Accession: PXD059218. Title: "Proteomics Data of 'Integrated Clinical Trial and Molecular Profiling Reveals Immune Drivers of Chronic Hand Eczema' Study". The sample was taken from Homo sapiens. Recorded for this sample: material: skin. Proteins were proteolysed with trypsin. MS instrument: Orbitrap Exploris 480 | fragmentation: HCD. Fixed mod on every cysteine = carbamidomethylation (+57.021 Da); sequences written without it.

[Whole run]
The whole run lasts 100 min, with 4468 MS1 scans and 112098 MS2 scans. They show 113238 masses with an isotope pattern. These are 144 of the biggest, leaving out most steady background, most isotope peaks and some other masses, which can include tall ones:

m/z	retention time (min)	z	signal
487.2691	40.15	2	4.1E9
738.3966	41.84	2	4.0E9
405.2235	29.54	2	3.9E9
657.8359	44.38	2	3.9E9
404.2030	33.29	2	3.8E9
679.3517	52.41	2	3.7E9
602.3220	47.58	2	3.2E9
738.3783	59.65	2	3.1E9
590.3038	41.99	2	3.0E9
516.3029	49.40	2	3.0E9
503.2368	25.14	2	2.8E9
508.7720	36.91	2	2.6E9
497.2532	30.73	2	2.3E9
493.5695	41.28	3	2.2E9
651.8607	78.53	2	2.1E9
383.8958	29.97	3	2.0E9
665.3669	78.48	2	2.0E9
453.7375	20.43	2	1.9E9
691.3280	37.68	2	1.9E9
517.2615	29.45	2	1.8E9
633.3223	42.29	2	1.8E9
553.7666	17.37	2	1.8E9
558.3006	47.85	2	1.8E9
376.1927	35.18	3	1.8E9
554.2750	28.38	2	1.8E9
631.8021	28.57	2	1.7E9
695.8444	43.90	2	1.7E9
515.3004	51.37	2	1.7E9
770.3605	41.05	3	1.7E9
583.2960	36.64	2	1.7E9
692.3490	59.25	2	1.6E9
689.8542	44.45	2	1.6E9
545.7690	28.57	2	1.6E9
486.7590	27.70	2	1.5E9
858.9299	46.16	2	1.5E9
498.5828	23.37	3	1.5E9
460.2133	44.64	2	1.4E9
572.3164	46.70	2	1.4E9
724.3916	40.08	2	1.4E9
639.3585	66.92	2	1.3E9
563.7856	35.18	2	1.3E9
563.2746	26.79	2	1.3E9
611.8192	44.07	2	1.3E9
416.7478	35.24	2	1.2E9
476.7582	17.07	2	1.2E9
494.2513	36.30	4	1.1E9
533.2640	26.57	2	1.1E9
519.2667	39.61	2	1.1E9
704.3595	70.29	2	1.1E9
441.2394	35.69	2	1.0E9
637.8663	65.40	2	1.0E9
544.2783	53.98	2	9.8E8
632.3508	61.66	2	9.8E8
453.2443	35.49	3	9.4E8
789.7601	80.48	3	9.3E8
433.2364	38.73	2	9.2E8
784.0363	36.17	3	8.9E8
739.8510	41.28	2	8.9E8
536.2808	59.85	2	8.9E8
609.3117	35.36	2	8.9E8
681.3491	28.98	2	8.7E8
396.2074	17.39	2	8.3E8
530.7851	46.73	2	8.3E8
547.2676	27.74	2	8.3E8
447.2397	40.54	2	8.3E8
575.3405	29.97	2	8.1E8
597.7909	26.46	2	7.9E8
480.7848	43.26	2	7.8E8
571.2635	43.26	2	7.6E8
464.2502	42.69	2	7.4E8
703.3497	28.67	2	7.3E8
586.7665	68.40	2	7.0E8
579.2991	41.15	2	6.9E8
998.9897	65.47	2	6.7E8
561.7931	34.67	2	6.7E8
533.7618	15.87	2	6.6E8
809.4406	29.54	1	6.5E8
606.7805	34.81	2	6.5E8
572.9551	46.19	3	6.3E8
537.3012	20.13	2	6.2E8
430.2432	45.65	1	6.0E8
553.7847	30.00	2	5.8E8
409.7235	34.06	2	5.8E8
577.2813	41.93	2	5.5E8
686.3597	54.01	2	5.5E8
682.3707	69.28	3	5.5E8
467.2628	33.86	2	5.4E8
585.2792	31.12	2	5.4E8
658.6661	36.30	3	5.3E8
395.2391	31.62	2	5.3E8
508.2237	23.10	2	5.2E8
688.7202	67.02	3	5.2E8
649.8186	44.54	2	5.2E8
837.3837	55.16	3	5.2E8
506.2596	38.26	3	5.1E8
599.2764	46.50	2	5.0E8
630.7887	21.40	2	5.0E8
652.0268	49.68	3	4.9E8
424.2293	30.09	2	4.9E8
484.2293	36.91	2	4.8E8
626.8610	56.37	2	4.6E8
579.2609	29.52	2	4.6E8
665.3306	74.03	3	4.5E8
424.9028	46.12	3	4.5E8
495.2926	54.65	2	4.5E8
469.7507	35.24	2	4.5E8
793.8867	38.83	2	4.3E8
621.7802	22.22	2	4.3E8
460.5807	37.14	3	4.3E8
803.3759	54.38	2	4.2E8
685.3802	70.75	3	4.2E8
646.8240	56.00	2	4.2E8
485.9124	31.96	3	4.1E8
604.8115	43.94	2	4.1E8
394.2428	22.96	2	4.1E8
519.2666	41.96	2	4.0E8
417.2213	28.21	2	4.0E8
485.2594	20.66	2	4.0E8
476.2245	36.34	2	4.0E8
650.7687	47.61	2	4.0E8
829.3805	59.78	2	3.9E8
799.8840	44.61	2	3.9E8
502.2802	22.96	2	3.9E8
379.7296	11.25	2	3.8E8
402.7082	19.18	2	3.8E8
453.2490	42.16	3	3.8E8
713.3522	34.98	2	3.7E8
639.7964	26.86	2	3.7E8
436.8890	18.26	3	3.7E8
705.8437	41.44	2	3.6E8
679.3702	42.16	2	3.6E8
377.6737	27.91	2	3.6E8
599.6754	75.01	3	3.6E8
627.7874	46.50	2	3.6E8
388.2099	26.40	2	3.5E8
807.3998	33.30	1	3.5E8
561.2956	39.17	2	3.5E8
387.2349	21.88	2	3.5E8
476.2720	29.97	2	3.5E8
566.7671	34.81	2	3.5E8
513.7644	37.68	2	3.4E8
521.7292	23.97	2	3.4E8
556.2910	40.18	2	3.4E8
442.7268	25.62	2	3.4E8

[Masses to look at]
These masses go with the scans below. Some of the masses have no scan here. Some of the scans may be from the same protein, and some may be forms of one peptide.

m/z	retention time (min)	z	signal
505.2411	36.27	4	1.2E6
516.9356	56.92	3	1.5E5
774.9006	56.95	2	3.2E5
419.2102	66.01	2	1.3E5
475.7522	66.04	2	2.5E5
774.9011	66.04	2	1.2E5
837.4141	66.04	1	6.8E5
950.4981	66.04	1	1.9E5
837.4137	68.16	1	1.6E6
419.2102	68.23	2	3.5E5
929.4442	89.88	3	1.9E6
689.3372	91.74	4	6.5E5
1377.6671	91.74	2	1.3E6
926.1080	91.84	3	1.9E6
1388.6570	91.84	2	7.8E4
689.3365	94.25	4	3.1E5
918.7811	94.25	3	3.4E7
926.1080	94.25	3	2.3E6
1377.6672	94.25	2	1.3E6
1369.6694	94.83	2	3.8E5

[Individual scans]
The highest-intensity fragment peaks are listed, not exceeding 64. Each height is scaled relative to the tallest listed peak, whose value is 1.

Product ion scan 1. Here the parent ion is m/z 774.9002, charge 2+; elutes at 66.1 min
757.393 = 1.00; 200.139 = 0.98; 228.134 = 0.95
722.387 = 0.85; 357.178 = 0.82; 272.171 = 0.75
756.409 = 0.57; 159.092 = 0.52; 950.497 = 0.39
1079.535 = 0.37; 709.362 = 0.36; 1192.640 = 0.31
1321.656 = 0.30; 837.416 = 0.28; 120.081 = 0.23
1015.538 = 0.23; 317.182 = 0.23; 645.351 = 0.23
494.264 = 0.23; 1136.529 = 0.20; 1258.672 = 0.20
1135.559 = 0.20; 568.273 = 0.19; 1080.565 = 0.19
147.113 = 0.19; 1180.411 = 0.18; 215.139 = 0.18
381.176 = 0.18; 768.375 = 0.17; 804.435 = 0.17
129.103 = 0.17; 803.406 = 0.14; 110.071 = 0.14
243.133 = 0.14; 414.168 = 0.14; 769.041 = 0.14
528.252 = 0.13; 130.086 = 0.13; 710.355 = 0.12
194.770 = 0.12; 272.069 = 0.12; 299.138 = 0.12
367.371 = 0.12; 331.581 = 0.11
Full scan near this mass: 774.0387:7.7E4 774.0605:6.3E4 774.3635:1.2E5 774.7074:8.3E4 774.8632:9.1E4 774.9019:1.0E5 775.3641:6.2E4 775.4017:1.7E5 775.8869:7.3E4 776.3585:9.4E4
Sequence: NLEIELQSQLSM(ox)K
How sure: confident
Source protein: Keratin, type I cytoskeletal 14 (KRT14, P02533) (or a close relative)
Peak labels: 129.103 y1-18, 130.086 y1-17, 147.113 y1, 200.139 a2, 215.139 LE-28 internal, 228.134 b2, 243.133 LE internal, 317.182 y3-64, 357.178 b3, 381.176 y3, 494.264 y4, 709.362 y6, 837.416 y7, 950.497 y8, 1015.538 y9-64, 1079.535 y9, 1192.640 y10, 1321.656 y11

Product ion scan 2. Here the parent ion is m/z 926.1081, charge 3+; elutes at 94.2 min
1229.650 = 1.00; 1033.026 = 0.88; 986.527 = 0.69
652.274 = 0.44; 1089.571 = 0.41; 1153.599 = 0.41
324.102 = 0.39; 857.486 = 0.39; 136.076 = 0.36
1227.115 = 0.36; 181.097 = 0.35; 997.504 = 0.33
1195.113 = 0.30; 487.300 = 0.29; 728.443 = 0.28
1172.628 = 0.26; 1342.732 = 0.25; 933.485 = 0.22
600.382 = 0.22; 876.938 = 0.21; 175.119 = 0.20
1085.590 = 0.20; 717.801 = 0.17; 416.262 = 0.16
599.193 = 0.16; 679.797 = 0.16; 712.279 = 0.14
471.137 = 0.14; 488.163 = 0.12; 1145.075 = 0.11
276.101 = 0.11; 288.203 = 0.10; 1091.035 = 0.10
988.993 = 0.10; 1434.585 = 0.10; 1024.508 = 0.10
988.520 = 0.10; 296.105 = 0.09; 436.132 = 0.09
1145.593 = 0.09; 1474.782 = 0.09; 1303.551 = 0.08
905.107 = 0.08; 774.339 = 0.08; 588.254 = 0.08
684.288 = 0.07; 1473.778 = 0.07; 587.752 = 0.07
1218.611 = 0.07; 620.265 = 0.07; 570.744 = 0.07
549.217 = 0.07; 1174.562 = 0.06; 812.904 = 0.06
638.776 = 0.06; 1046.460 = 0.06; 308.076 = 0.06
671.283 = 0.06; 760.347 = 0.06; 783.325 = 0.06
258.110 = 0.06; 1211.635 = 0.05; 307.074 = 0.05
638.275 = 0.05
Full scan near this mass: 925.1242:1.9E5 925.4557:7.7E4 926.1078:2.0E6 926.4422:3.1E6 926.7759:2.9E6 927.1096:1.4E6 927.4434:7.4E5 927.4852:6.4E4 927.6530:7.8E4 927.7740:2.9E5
Sequence: YCM(ox)QLAQIQEMIGSVEEQLAQLR with a sodium ion in place of a proton (+21.982 Da); the site is not settled
How sure: fairly confident
Source protein: Keratin, type I cytoskeletal 14 (KRT14, P02533) (or a close relative)
Peak labels: 136.076 Y immonium, 175.119 y1, 258.110 EQ internal, 276.101 M(ox)Q internal, 288.203 y2, 296.105 a2, 308.076 CM(ox) internal, 324.102 b2, 416.262 y3, 436.132 CM(ox)Q internal, 471.137 b3, 487.300 y4, 549.217 CM(ox)QL internal, 599.193 b4, 600.382 y5, 684.288 a5, 712.279 b5, 728.443 y6, 783.325 b6, 812.904 y14^2+, 857.486 y7, 876.938 y15^2+, 933.485 y16^2+, 986.527 y8, 988.993 y17-17^2+, 997.504 y17^2+, 1024.508 y18-17^2+, 1033.026 y18^2+, 1085.590 y9, 1089.571 y19^2+, 1145.075 y20-17^2+, 1153.599 y20^2+, 1172.628 y10, 1195.113 y21-64^2+, 1211.635 y11-18, 1218.611 y21-17^2+, 1227.115 y21^2+, 1229.650 y11, 1303.551 b10, 1342.732 y12, 1434.585 b11, 1473.778 y13, 1474.782 y13 M+1

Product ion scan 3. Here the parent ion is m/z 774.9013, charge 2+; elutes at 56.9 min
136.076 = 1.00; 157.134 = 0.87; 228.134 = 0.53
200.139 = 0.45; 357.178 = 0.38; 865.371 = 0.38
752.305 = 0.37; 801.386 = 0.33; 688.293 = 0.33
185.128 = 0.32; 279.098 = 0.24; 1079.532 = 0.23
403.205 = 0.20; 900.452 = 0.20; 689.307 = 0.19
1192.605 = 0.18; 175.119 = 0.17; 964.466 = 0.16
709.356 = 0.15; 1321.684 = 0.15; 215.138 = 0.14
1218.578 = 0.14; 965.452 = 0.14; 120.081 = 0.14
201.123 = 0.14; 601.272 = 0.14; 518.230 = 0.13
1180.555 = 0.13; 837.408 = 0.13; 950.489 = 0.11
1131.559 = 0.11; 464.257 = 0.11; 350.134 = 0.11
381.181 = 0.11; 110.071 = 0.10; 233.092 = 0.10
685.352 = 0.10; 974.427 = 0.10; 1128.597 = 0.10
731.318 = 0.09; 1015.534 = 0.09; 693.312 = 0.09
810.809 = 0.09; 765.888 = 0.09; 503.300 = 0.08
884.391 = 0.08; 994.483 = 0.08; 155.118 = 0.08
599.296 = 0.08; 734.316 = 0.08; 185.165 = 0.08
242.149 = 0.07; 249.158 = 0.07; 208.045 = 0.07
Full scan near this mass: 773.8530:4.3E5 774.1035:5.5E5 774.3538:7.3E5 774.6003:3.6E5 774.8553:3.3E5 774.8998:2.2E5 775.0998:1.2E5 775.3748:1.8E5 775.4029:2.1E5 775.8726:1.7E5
Same precursor as scan 1, but 9 min earlier. Shared peaks include that scan's b2, b3, y3, y6, y7, y8, y9 and y11.
Sequence: NLEIELQSQLSM(ox)K
How sure: confident
Source protein: Keratin, type I cytoskeletal 14 (KRT14, P02533) (or a close relative)
Peak labels: 200.139 a2, 228.134 b2, 357.178 b3, 381.181 y3, 599.296 b5, 709.356 y6, 765.888 prec-18^2+, 837.408 y7, 950.489 y8, 1015.534 y9-64, 1079.532 y9, 1192.605 y10, 1321.684 y11

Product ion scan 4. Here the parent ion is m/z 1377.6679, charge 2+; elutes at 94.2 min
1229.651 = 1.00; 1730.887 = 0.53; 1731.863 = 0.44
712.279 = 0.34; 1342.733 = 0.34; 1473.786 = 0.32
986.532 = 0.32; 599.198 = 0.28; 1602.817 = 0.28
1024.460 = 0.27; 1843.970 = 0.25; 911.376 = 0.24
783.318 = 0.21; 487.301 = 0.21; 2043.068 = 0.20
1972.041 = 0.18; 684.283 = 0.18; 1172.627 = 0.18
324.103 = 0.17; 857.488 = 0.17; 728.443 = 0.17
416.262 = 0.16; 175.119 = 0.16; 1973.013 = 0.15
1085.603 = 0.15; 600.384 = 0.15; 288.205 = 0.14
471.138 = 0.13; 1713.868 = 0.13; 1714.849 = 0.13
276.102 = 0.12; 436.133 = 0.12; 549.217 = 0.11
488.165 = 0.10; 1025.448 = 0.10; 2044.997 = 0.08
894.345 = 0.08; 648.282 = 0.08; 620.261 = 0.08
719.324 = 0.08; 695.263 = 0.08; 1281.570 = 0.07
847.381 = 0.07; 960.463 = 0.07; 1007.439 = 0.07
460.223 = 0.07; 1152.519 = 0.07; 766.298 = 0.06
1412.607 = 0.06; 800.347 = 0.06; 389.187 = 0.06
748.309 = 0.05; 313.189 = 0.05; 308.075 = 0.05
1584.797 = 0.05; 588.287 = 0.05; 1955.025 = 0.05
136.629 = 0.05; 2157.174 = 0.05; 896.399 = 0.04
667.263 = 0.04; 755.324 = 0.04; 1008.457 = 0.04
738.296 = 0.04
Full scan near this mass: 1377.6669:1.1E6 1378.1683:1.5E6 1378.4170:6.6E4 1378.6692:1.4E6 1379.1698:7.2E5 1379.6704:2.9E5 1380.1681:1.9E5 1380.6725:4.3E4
Against scan 2, the neutral mass is about 21.98 Da lighter. Shared peaks include scan 2's y6, y7, y8, y9, y10, y11, y12 and y13. Moved by the same mass: scan 2's b10 to 1281.570, b11 to 1412.607.
Sequence: YCM(ox)QLAQIQEMIGSVEEQLAQLR
How sure: confident
Source protein: Keratin, type I cytoskeletal 14 (KRT14, P02533) (or a close relative)
Peak labels: 175.119 y1, 276.102 M(ox)Q internal, 288.205 y2, 308.075 CM(ox) internal, 313.189 QLA internal, 324.103 b2, 389.187 M(ox)QL internal, 416.262 y3, 436.133 CM(ox)Q internal, 460.223 M(ox)QLA internal, 471.138 b3, 487.301 y4, 549.217 CM(ox)QL internal, 599.198 b4, 600.384 y5, 648.282 b5-64, 684.283 a5, 695.263 b5-17, 712.279 b5, 719.324 b6-64, 728.443 y6, 755.324 a6, 766.298 b6-17, 783.318 b6, 847.381 b7-64, 857.488 y7, 894.345 b7-17, 911.376 b7, 960.463 b8-64, 986.532 y8, 1007.439 b8-17, 1024.460 b8, 1085.603 y9, 1152.519 b9, 1172.627 y10, 1229.651 y11, 1281.570 b10, 1342.733 y12, 1412.607 b11, 1473.786 y13, 1584.797 y14-18, 1602.817 y14, 1713.868 y15-17, 1730.887 y15, 1843.970 y16, 1972.041 y17, 2043.068 y18

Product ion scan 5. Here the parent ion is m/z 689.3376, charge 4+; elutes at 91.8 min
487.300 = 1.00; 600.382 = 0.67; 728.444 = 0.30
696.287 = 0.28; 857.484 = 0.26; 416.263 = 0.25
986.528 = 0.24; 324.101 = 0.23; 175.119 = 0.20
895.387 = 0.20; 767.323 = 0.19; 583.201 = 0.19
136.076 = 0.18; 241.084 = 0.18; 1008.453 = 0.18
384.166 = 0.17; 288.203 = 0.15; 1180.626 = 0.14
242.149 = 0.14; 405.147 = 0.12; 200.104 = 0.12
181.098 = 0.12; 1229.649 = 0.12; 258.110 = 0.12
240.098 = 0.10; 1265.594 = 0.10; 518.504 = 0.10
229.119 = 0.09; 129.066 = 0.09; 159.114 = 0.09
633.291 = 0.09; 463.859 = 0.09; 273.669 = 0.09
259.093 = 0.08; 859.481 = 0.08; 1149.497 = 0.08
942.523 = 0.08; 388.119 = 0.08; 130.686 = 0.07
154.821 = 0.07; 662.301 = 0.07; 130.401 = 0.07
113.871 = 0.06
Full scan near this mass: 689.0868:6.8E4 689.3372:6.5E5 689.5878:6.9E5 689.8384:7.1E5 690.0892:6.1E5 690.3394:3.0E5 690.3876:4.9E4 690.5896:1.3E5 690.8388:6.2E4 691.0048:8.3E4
The same neutral mass as scan 4, in a different charge state, but 2 min earlier. A modification may sit on another residue here, which would move the fragments between the two sites. Shared peaks include that scan's y2, y3, y4, y5, y6, y7, y8 and y11.
Sequence: YCMQLAQIQEM(ox)IGSVEEQLAQLR
How sure: confident
Source protein: Keratin, type I cytoskeletal 14 (KRT14, P02533) (or a close relative)
Peak labels: 136.076 Y immonium, 175.119 y1, 200.104 AQ internal, 229.119 VE internal, 240.098 QE-18 internal, 241.084 EE-18 internal, 242.149 QL internal, 258.110 QE internal, 259.093 EE internal, 288.203 y2, 324.101 b2, 405.147 QEM(ox) internal, 416.263 y3, 487.300 y4, 583.201 b4, 600.382 y5, 696.287 b5, 728.444 y6, 767.323 b6, 857.484 y7, 895.387 b7, 986.528 y8, 1229.649 y11

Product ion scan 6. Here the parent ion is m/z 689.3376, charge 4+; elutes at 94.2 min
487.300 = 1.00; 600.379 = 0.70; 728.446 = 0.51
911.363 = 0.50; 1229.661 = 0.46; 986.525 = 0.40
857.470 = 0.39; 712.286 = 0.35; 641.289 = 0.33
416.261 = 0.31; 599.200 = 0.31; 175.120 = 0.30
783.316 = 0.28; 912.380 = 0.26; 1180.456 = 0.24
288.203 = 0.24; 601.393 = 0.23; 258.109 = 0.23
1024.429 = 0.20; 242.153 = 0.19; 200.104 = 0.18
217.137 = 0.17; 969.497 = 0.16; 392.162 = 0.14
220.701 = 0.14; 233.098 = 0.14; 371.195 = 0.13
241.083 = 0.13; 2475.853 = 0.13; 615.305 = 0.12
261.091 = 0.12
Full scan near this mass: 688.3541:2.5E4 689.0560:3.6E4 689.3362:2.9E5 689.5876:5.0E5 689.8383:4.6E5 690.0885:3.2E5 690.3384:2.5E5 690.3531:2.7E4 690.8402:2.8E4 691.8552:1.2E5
Same precursor as scan 5, but 2 min later. A modification may sit on another residue here, which would move the fragments between the two sites. The peaks in common include that scan's y2, y3, y4, y5, y6, y7, y8 and y11.
Sequence: YCM(ox)QLAQIQEMIGSVEEQLAQLR
How sure: confident
Source protein: Keratin, type I cytoskeletal 14 (KRT14, P02533) (or a close relative)
Peak labels: 175.120 y1, 200.104 AQ internal, 258.109 QE internal, 261.091 EM internal, 288.203 y2, 371.195 IQE internal, 416.261 y3, 487.300 y4, 599.200 b4, 600.379 y5, 712.286 b5, 728.446 y6, 783.316 b6, 857.470 y7, 911.363 b7, 969.497 y8-17, 986.525 y8, 1229.661 y11

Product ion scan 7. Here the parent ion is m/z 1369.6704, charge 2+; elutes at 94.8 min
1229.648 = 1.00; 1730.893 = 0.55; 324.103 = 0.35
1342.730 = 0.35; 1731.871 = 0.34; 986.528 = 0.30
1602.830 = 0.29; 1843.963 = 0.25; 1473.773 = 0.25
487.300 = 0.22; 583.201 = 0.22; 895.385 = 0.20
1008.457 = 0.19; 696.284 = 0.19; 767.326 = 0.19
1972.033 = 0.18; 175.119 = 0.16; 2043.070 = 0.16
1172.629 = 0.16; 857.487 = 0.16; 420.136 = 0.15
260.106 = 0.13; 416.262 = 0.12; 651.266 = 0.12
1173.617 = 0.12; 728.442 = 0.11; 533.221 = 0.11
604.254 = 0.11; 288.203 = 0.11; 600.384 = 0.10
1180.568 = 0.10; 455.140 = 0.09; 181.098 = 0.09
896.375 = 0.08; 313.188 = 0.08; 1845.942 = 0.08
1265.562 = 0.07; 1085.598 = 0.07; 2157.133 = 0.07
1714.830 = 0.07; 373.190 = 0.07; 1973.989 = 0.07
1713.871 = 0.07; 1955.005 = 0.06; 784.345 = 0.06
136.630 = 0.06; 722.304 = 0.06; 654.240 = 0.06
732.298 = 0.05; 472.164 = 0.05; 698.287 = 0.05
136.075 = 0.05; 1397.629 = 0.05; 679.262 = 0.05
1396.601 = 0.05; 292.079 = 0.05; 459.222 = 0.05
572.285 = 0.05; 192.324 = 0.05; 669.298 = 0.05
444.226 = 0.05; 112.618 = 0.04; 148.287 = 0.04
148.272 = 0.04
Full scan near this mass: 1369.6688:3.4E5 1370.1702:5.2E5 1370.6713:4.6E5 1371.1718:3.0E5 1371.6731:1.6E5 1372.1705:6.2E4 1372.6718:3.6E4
Relative to scan 4, this peptide measures about 15.99 Da lighter. The peaks in common include that scan's y11, y12, y13, y14, y15, y16, y17 and y18. Shifted by that mass: scan 4's b3 to 455.140, b4 to 583.201, b5 to 696.284, b6 to 767.326, b7 to 895.385.
Sequence: YCMQLAQIQEMIGSVEEQLAQLR
How sure: confident
Source protein: Keratin, type I cytoskeletal 14 (KRT14, P02533) (or a close relative)
Peak labels: 136.075 Y immonium, 175.119 y1, 260.106 MQ internal, 288.203 y2, 292.079 CM internal, 313.188 QLA internal, 324.103 b2, 373.190 MQL internal, 416.262 y3, 420.136 CMQ internal, 444.226 MQLA internal, 455.140 b3, 487.300 y4, 533.221 CMQL internal, 583.201 b4, 600.384 y5, 679.262 b5-17, 696.284 b5, 728.442 y6, 767.326 b6, 857.487 y7, 895.385 b7, 986.528 y8, 1008.457 b8, 1085.598 y9, 1172.629 y10, 1229.648 y11, 1265.562 b10, 1342.730 y12, 1396.601 b11, 1473.773 y13, 1602.830 y14, 1713.871 y15-17, 1730.893 y15, 1843.963 y16, 1955.005 y17-17, 1972.033 y17, 2043.070 y18

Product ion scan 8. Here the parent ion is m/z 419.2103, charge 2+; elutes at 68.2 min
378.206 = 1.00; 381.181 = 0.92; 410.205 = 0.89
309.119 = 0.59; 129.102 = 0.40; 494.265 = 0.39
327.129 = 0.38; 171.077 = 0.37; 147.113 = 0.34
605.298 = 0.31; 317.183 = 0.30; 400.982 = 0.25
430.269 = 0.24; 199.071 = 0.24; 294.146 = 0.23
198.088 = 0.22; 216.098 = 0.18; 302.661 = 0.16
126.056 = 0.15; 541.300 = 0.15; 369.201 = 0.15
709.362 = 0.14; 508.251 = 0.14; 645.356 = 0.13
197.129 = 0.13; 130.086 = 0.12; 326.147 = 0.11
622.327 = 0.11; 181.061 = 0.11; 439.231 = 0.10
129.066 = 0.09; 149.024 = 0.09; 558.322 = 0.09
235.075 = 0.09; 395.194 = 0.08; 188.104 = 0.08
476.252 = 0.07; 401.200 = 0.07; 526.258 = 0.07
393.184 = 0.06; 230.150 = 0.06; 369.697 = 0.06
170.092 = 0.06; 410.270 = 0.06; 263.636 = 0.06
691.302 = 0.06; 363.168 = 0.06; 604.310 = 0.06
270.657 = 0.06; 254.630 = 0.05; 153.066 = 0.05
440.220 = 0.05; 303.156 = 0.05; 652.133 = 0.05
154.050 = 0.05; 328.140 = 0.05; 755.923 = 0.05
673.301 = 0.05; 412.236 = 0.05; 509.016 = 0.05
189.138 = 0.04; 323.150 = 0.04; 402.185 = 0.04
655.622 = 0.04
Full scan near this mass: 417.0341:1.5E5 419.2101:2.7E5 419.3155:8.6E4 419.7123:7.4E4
Compared with scan 1, this peptide measures about 711.38 Da lighter. Shared peaks include that scan's y1, y3, y4 and y6.
Sequence: QSQLSM(ox)K
How sure: confident
Source protein: Keratin, type I cytoskeletal 14 (KRT14, P02533) (or a close relative)
Peak labels: 129.102 y1-18, 130.086 y1-17, 147.113 y1, 188.104 a2, 198.088 b2-18, 199.071 b2-17, 216.098 b2, 230.150 y2-64, 235.075 SM(ox) internal, 294.146 y2, 302.661 y5-18^2+, 303.156 y5-17^2+, 317.183 y3-64, 326.147 b3-18, 327.129 b3-17, 363.168 y3-18, 381.181 y3, 410.205 prec-18^2+, 430.269 y4-64, 439.231 b4-18, 440.220 b4-17, 476.252 y4-18, 494.265 y4, 526.258 b5-18, 558.322 y5-64, 604.310 y5-18, 605.298 y5-17, 622.327 y5, 645.356 y6-64, 673.301 b6-18, 691.302 b6, 709.362 y6

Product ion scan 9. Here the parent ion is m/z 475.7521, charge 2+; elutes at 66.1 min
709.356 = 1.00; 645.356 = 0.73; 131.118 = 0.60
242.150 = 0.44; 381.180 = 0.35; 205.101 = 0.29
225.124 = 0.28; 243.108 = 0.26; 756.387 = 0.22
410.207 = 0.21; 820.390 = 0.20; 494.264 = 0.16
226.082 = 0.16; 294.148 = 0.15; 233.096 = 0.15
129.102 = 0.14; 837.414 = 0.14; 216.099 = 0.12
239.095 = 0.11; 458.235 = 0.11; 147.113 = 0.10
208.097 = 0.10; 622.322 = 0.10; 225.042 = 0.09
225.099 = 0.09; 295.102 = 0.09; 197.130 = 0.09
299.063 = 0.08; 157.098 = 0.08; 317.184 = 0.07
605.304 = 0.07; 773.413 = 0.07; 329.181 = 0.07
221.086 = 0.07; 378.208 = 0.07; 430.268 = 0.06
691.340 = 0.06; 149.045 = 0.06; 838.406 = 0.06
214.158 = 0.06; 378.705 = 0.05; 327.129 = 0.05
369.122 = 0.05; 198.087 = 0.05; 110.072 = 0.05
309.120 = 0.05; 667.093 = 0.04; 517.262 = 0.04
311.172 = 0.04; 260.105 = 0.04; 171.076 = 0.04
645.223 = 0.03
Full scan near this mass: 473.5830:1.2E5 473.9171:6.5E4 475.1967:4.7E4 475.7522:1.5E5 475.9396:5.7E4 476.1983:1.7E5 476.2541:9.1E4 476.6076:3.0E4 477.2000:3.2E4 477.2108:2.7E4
Relative to scan 8, the neutral mass is about 113.08 Da heavier. The peaks in common include that scan's y1, y2, y3, y4, y5 and y6. Shifted by that mass: scan 8's b2 to 329.181 (b3 here).
Sequence: LQSQLSM(ox)K
How sure: confident
Source protein: Keratin, type I cytoskeletal 14 (KRT14, P02533) (or a close relative)
Peak labels: 129.102 y1-18, 147.113 y1, 198.087 QS-18 internal, 214.158 a2, 216.099 QS internal, 225.124 b2-17, 242.150 b2, 294.148 y2, 311.172 b3-18, 317.184 y3-64, 329.181 b3, 381.180 y3, 410.207 y7-18^2+, 430.268 y4-64, 494.264 y4, 622.322 y5, 645.356 y6-64, 691.340 y6-18, 709.356 y6, 773.413 y7-64, 820.390 y7-17, 837.414 y7

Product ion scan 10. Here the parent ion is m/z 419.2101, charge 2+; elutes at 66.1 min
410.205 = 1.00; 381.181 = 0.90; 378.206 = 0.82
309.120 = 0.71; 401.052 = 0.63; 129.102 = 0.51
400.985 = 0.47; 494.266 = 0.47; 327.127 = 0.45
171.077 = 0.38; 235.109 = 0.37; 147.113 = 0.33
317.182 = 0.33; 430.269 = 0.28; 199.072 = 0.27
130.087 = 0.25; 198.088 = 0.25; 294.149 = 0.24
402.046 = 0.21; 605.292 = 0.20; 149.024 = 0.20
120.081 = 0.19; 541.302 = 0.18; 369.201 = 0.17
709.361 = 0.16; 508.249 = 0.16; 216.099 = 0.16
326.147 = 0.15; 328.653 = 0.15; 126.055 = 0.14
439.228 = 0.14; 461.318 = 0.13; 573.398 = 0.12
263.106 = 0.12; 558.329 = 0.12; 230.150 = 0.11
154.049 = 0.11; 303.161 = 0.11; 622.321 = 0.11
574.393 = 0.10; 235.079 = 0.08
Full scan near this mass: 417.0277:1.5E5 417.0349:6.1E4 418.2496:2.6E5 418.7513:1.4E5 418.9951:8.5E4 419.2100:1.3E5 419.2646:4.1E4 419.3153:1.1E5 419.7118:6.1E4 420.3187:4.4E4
Same precursor as scan 8, but 2 min earlier. The peaks in common include scan 8's b2, y1, y2, y3, y4, y5 and y6.
Sequence: QSQLSM(ox)K
How sure: confident
Source protein: Keratin, type I cytoskeletal 14 (KRT14, P02533) (or a close relative)
Peak labels: 129.102 y1-18, 130.087 y1-17, 147.113 y1, 198.088 b2-18, 199.072 b2-17, 216.099 b2, 230.150 y2-64, 294.149 y2, 317.182 y3-64, 326.147 b3-18, 327.127 b3-17, 381.181 y3, 410.205 prec-18^2+, 430.269 y4-64, 439.228 b4-18, 494.266 y4, 558.329 y5-64, 605.292 y5-17, 622.321 y5, 709.361 y6

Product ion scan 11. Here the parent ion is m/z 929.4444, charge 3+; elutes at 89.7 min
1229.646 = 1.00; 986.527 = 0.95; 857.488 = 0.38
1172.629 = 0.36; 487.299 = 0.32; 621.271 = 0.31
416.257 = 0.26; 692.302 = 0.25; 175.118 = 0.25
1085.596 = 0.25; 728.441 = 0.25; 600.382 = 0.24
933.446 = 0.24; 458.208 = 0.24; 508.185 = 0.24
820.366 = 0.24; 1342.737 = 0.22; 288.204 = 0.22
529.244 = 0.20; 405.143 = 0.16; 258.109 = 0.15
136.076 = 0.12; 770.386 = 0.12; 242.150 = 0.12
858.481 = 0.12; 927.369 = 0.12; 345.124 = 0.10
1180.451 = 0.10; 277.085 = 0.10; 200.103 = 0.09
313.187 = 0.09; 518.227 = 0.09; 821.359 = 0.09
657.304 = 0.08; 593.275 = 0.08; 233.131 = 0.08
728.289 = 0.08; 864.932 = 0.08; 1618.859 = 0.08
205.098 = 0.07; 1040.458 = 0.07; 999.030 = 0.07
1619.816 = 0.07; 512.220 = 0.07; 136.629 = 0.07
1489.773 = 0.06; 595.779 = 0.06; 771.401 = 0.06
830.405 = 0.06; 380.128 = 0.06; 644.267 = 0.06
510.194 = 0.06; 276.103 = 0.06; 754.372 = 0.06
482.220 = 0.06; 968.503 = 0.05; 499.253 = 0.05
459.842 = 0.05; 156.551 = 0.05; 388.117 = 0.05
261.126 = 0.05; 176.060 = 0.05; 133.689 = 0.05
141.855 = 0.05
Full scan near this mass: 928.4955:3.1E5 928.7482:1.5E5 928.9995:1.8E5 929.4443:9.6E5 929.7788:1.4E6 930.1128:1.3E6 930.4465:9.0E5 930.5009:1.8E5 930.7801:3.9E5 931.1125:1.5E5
Relative to scan 5, this peptide measures about 31.99 Da heavier. Recurring here: scan 5's y2, y3, y4, y5, y6, y7, y8 and y11. Moved by the same mass: that scan's b7 to 927.369.
Sequence: YCM(diox)QLAQIQEM(ox)IGSVEEQLAQLR
How sure: fairly confident
Source protein: Keratin, type I cytoskeletal 14 (KRT14, P02533) (or a close relative)
Peak labels: 136.076 Y immonium, 175.118 y1, 200.103 AQ internal, 233.131 M(ox)I-28 internal, 242.150 QL internal, 258.109 QE internal, 261.126 M(ox)I internal, 277.085 EM(ox) internal, 288.204 y2, 313.187 QLA internal, 405.143 QEM(ox) internal, 416.257 y3, 487.299 y4, 499.253 QIQE internal, 518.227 IQEM(ox) internal, 600.382 y5, 728.441 y6, 857.488 y7, 864.932 y15-18^2+, 927.369 b7, 986.527 y8, 1040.458 b8, 1085.596 y9, 1172.629 y10, 1229.646 y11, 1342.737 y12, 1489.773 y13

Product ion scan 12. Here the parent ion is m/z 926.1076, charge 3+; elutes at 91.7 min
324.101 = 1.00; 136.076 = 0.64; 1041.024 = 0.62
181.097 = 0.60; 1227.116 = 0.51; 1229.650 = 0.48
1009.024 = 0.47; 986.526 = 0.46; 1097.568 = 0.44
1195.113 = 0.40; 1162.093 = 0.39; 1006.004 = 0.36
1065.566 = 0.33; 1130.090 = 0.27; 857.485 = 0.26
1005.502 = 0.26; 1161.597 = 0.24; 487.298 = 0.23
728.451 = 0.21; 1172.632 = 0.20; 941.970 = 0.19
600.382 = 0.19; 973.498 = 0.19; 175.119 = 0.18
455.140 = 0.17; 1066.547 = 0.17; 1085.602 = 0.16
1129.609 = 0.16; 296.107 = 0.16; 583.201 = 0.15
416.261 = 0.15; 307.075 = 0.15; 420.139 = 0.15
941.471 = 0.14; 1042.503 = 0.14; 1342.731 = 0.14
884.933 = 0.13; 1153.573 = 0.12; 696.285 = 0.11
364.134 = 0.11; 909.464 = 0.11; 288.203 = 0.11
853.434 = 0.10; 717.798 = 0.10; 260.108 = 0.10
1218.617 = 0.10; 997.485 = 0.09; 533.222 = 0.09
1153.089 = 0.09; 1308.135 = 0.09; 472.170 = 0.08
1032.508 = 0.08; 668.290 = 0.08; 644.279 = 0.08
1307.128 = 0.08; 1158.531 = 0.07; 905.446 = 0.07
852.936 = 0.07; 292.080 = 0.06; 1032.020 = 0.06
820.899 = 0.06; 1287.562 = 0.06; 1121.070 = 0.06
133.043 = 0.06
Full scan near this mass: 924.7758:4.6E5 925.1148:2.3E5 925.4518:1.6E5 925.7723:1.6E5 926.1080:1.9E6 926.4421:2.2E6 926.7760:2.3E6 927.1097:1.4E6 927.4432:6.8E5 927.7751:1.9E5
The same precursor as scan 2, but 2 min earlier. A modification may sit on another residue here, which would move the fragments between the two sites. Shared peaks include scan 2's y6, y7, y8, y9, y10, y11, y12 and y21^2+.
Sequence: YCMQLAQIQEM(ox)IGSVEEQLAQLR + a sodium ion in place of a proton (+21.982 Da) (site open)
How sure: fairly confident
Source protein: Keratin, type I cytoskeletal 14 (KRT14, P02533) (or a close relative)
Peak labels: 133.043 C(cam) immonium, 136.076 Y immonium, 175.119 y1, 260.108 MQ internal, 288.203 y2, 292.080 CM internal, 296.107 a2, 324.101 b2, 416.261 y3, 420.139 CMQ internal, 455.140 b3, 487.298 y4, 533.222 CMQL internal, 583.201 b4, 600.382 y5, 668.290 a5, 696.285 b5, 728.451 y6, 820.899 y14^2+, 852.936 y15-64^2+, 853.434 y15-64^2+ M+1, 857.485 y7, 884.933 y15^2+, 941.471 y16^2+, 941.970 y16^2+ M+1, 973.498 y17-64^2+, 986.526 y8, 1005.502 y17^2+, 1006.004 y17^2+ M+1, 1009.024 y18-64^2+, 1032.020 y18-18^2+, 1032.508 y18-17^2+, 1041.024 y18^2+, 1065.566 y19-64^2+, 1085.602 y9, 1097.568 y19^2+, 1153.089 y20-17^2+, 1161.597 y20^2+, 1162.093 y20^2+ M+1, 1172.632 y10, 1195.113 y21-64^2+, 1218.617 y21-17^2+, 1227.116 y21^2+, 1229.650 y11, 1287.562 b10, 1307.128 y22^2+, 1342.731 y12

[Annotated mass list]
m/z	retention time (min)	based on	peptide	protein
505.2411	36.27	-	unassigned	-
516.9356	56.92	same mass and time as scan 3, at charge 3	NLEIELQSQLSM(ox)K	KRT14 (or a close relative)
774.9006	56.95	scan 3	NLEIELQSQLSM(ox)K	KRT14 (or a close relative)
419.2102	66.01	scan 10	QSQLSM(ox)K	KRT14 (or a close relative)
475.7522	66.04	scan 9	LQSQLSM(ox)K	KRT14 (or a close relative)
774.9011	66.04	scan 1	NLEIELQSQLSM(ox)K	KRT14 (or a close relative)
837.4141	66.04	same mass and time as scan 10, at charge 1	QSQLSM(ox)K	KRT14 (or a close relative)
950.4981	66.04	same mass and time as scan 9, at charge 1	LQSQLSM(ox)K	KRT14 (or a close relative)
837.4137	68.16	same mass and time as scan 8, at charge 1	QSQLSM(ox)K	KRT14 (or a close relative)
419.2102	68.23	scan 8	QSQLSM(ox)K	KRT14 (or a close relative)
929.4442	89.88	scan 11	YCM(diox)QLAQIQEM(ox)IGSVEEQLAQLR	KRT14 (or a close relative)
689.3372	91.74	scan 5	YCMQLAQIQEM(ox)IGSVEEQLAQLR	KRT14 (or a close relative)
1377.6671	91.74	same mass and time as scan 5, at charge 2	YCMQLAQIQEM(ox)IGSVEEQLAQLR	KRT14 (or a close relative)
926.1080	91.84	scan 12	YCMQLAQIQEM(ox)IGSVEEQLAQLR with a sodium ion in place of a proton (+21.982 Da); the site is not settled	KRT14 (or a close relative)
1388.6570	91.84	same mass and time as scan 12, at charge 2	YCMQLAQIQEM(ox)IGSVEEQLAQLR with a sodium ion in place of a proton (+21.982 Da) (unlocalised)	KRT14 (or a close relative)
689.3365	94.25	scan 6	YCM(ox)QLAQIQEMIGSVEEQLAQLR	KRT14 (or a close relative)
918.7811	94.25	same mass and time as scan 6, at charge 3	YCM(ox)QLAQIQEMIGSVEEQLAQLR	KRT14 (or a close relative)
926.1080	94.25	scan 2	YCM(ox)QLAQIQEMIGSVEEQLAQLR with a sodium ion in place of a proton (+21.982 Da) (unlocalised)	KRT14 (or a close relative)
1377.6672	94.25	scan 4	YCM(ox)QLAQIQEMIGSVEEQLAQLR	KRT14 (or a close relative)
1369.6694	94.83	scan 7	YCMQLAQIQEMIGSVEEQLAQLR	KRT14 (or a close relative)

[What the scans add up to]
- Scans 1, 2, 3, 4, 5, 6, 7, 8, 9, 10, 11 and 12: 4 peptides of Keratin, type I cytoskeletal 14 (KRT14, P02533). These scans cover residues 340-352 and 366-388 of its 472 residues. 2 of the peptides could also come from a close relative.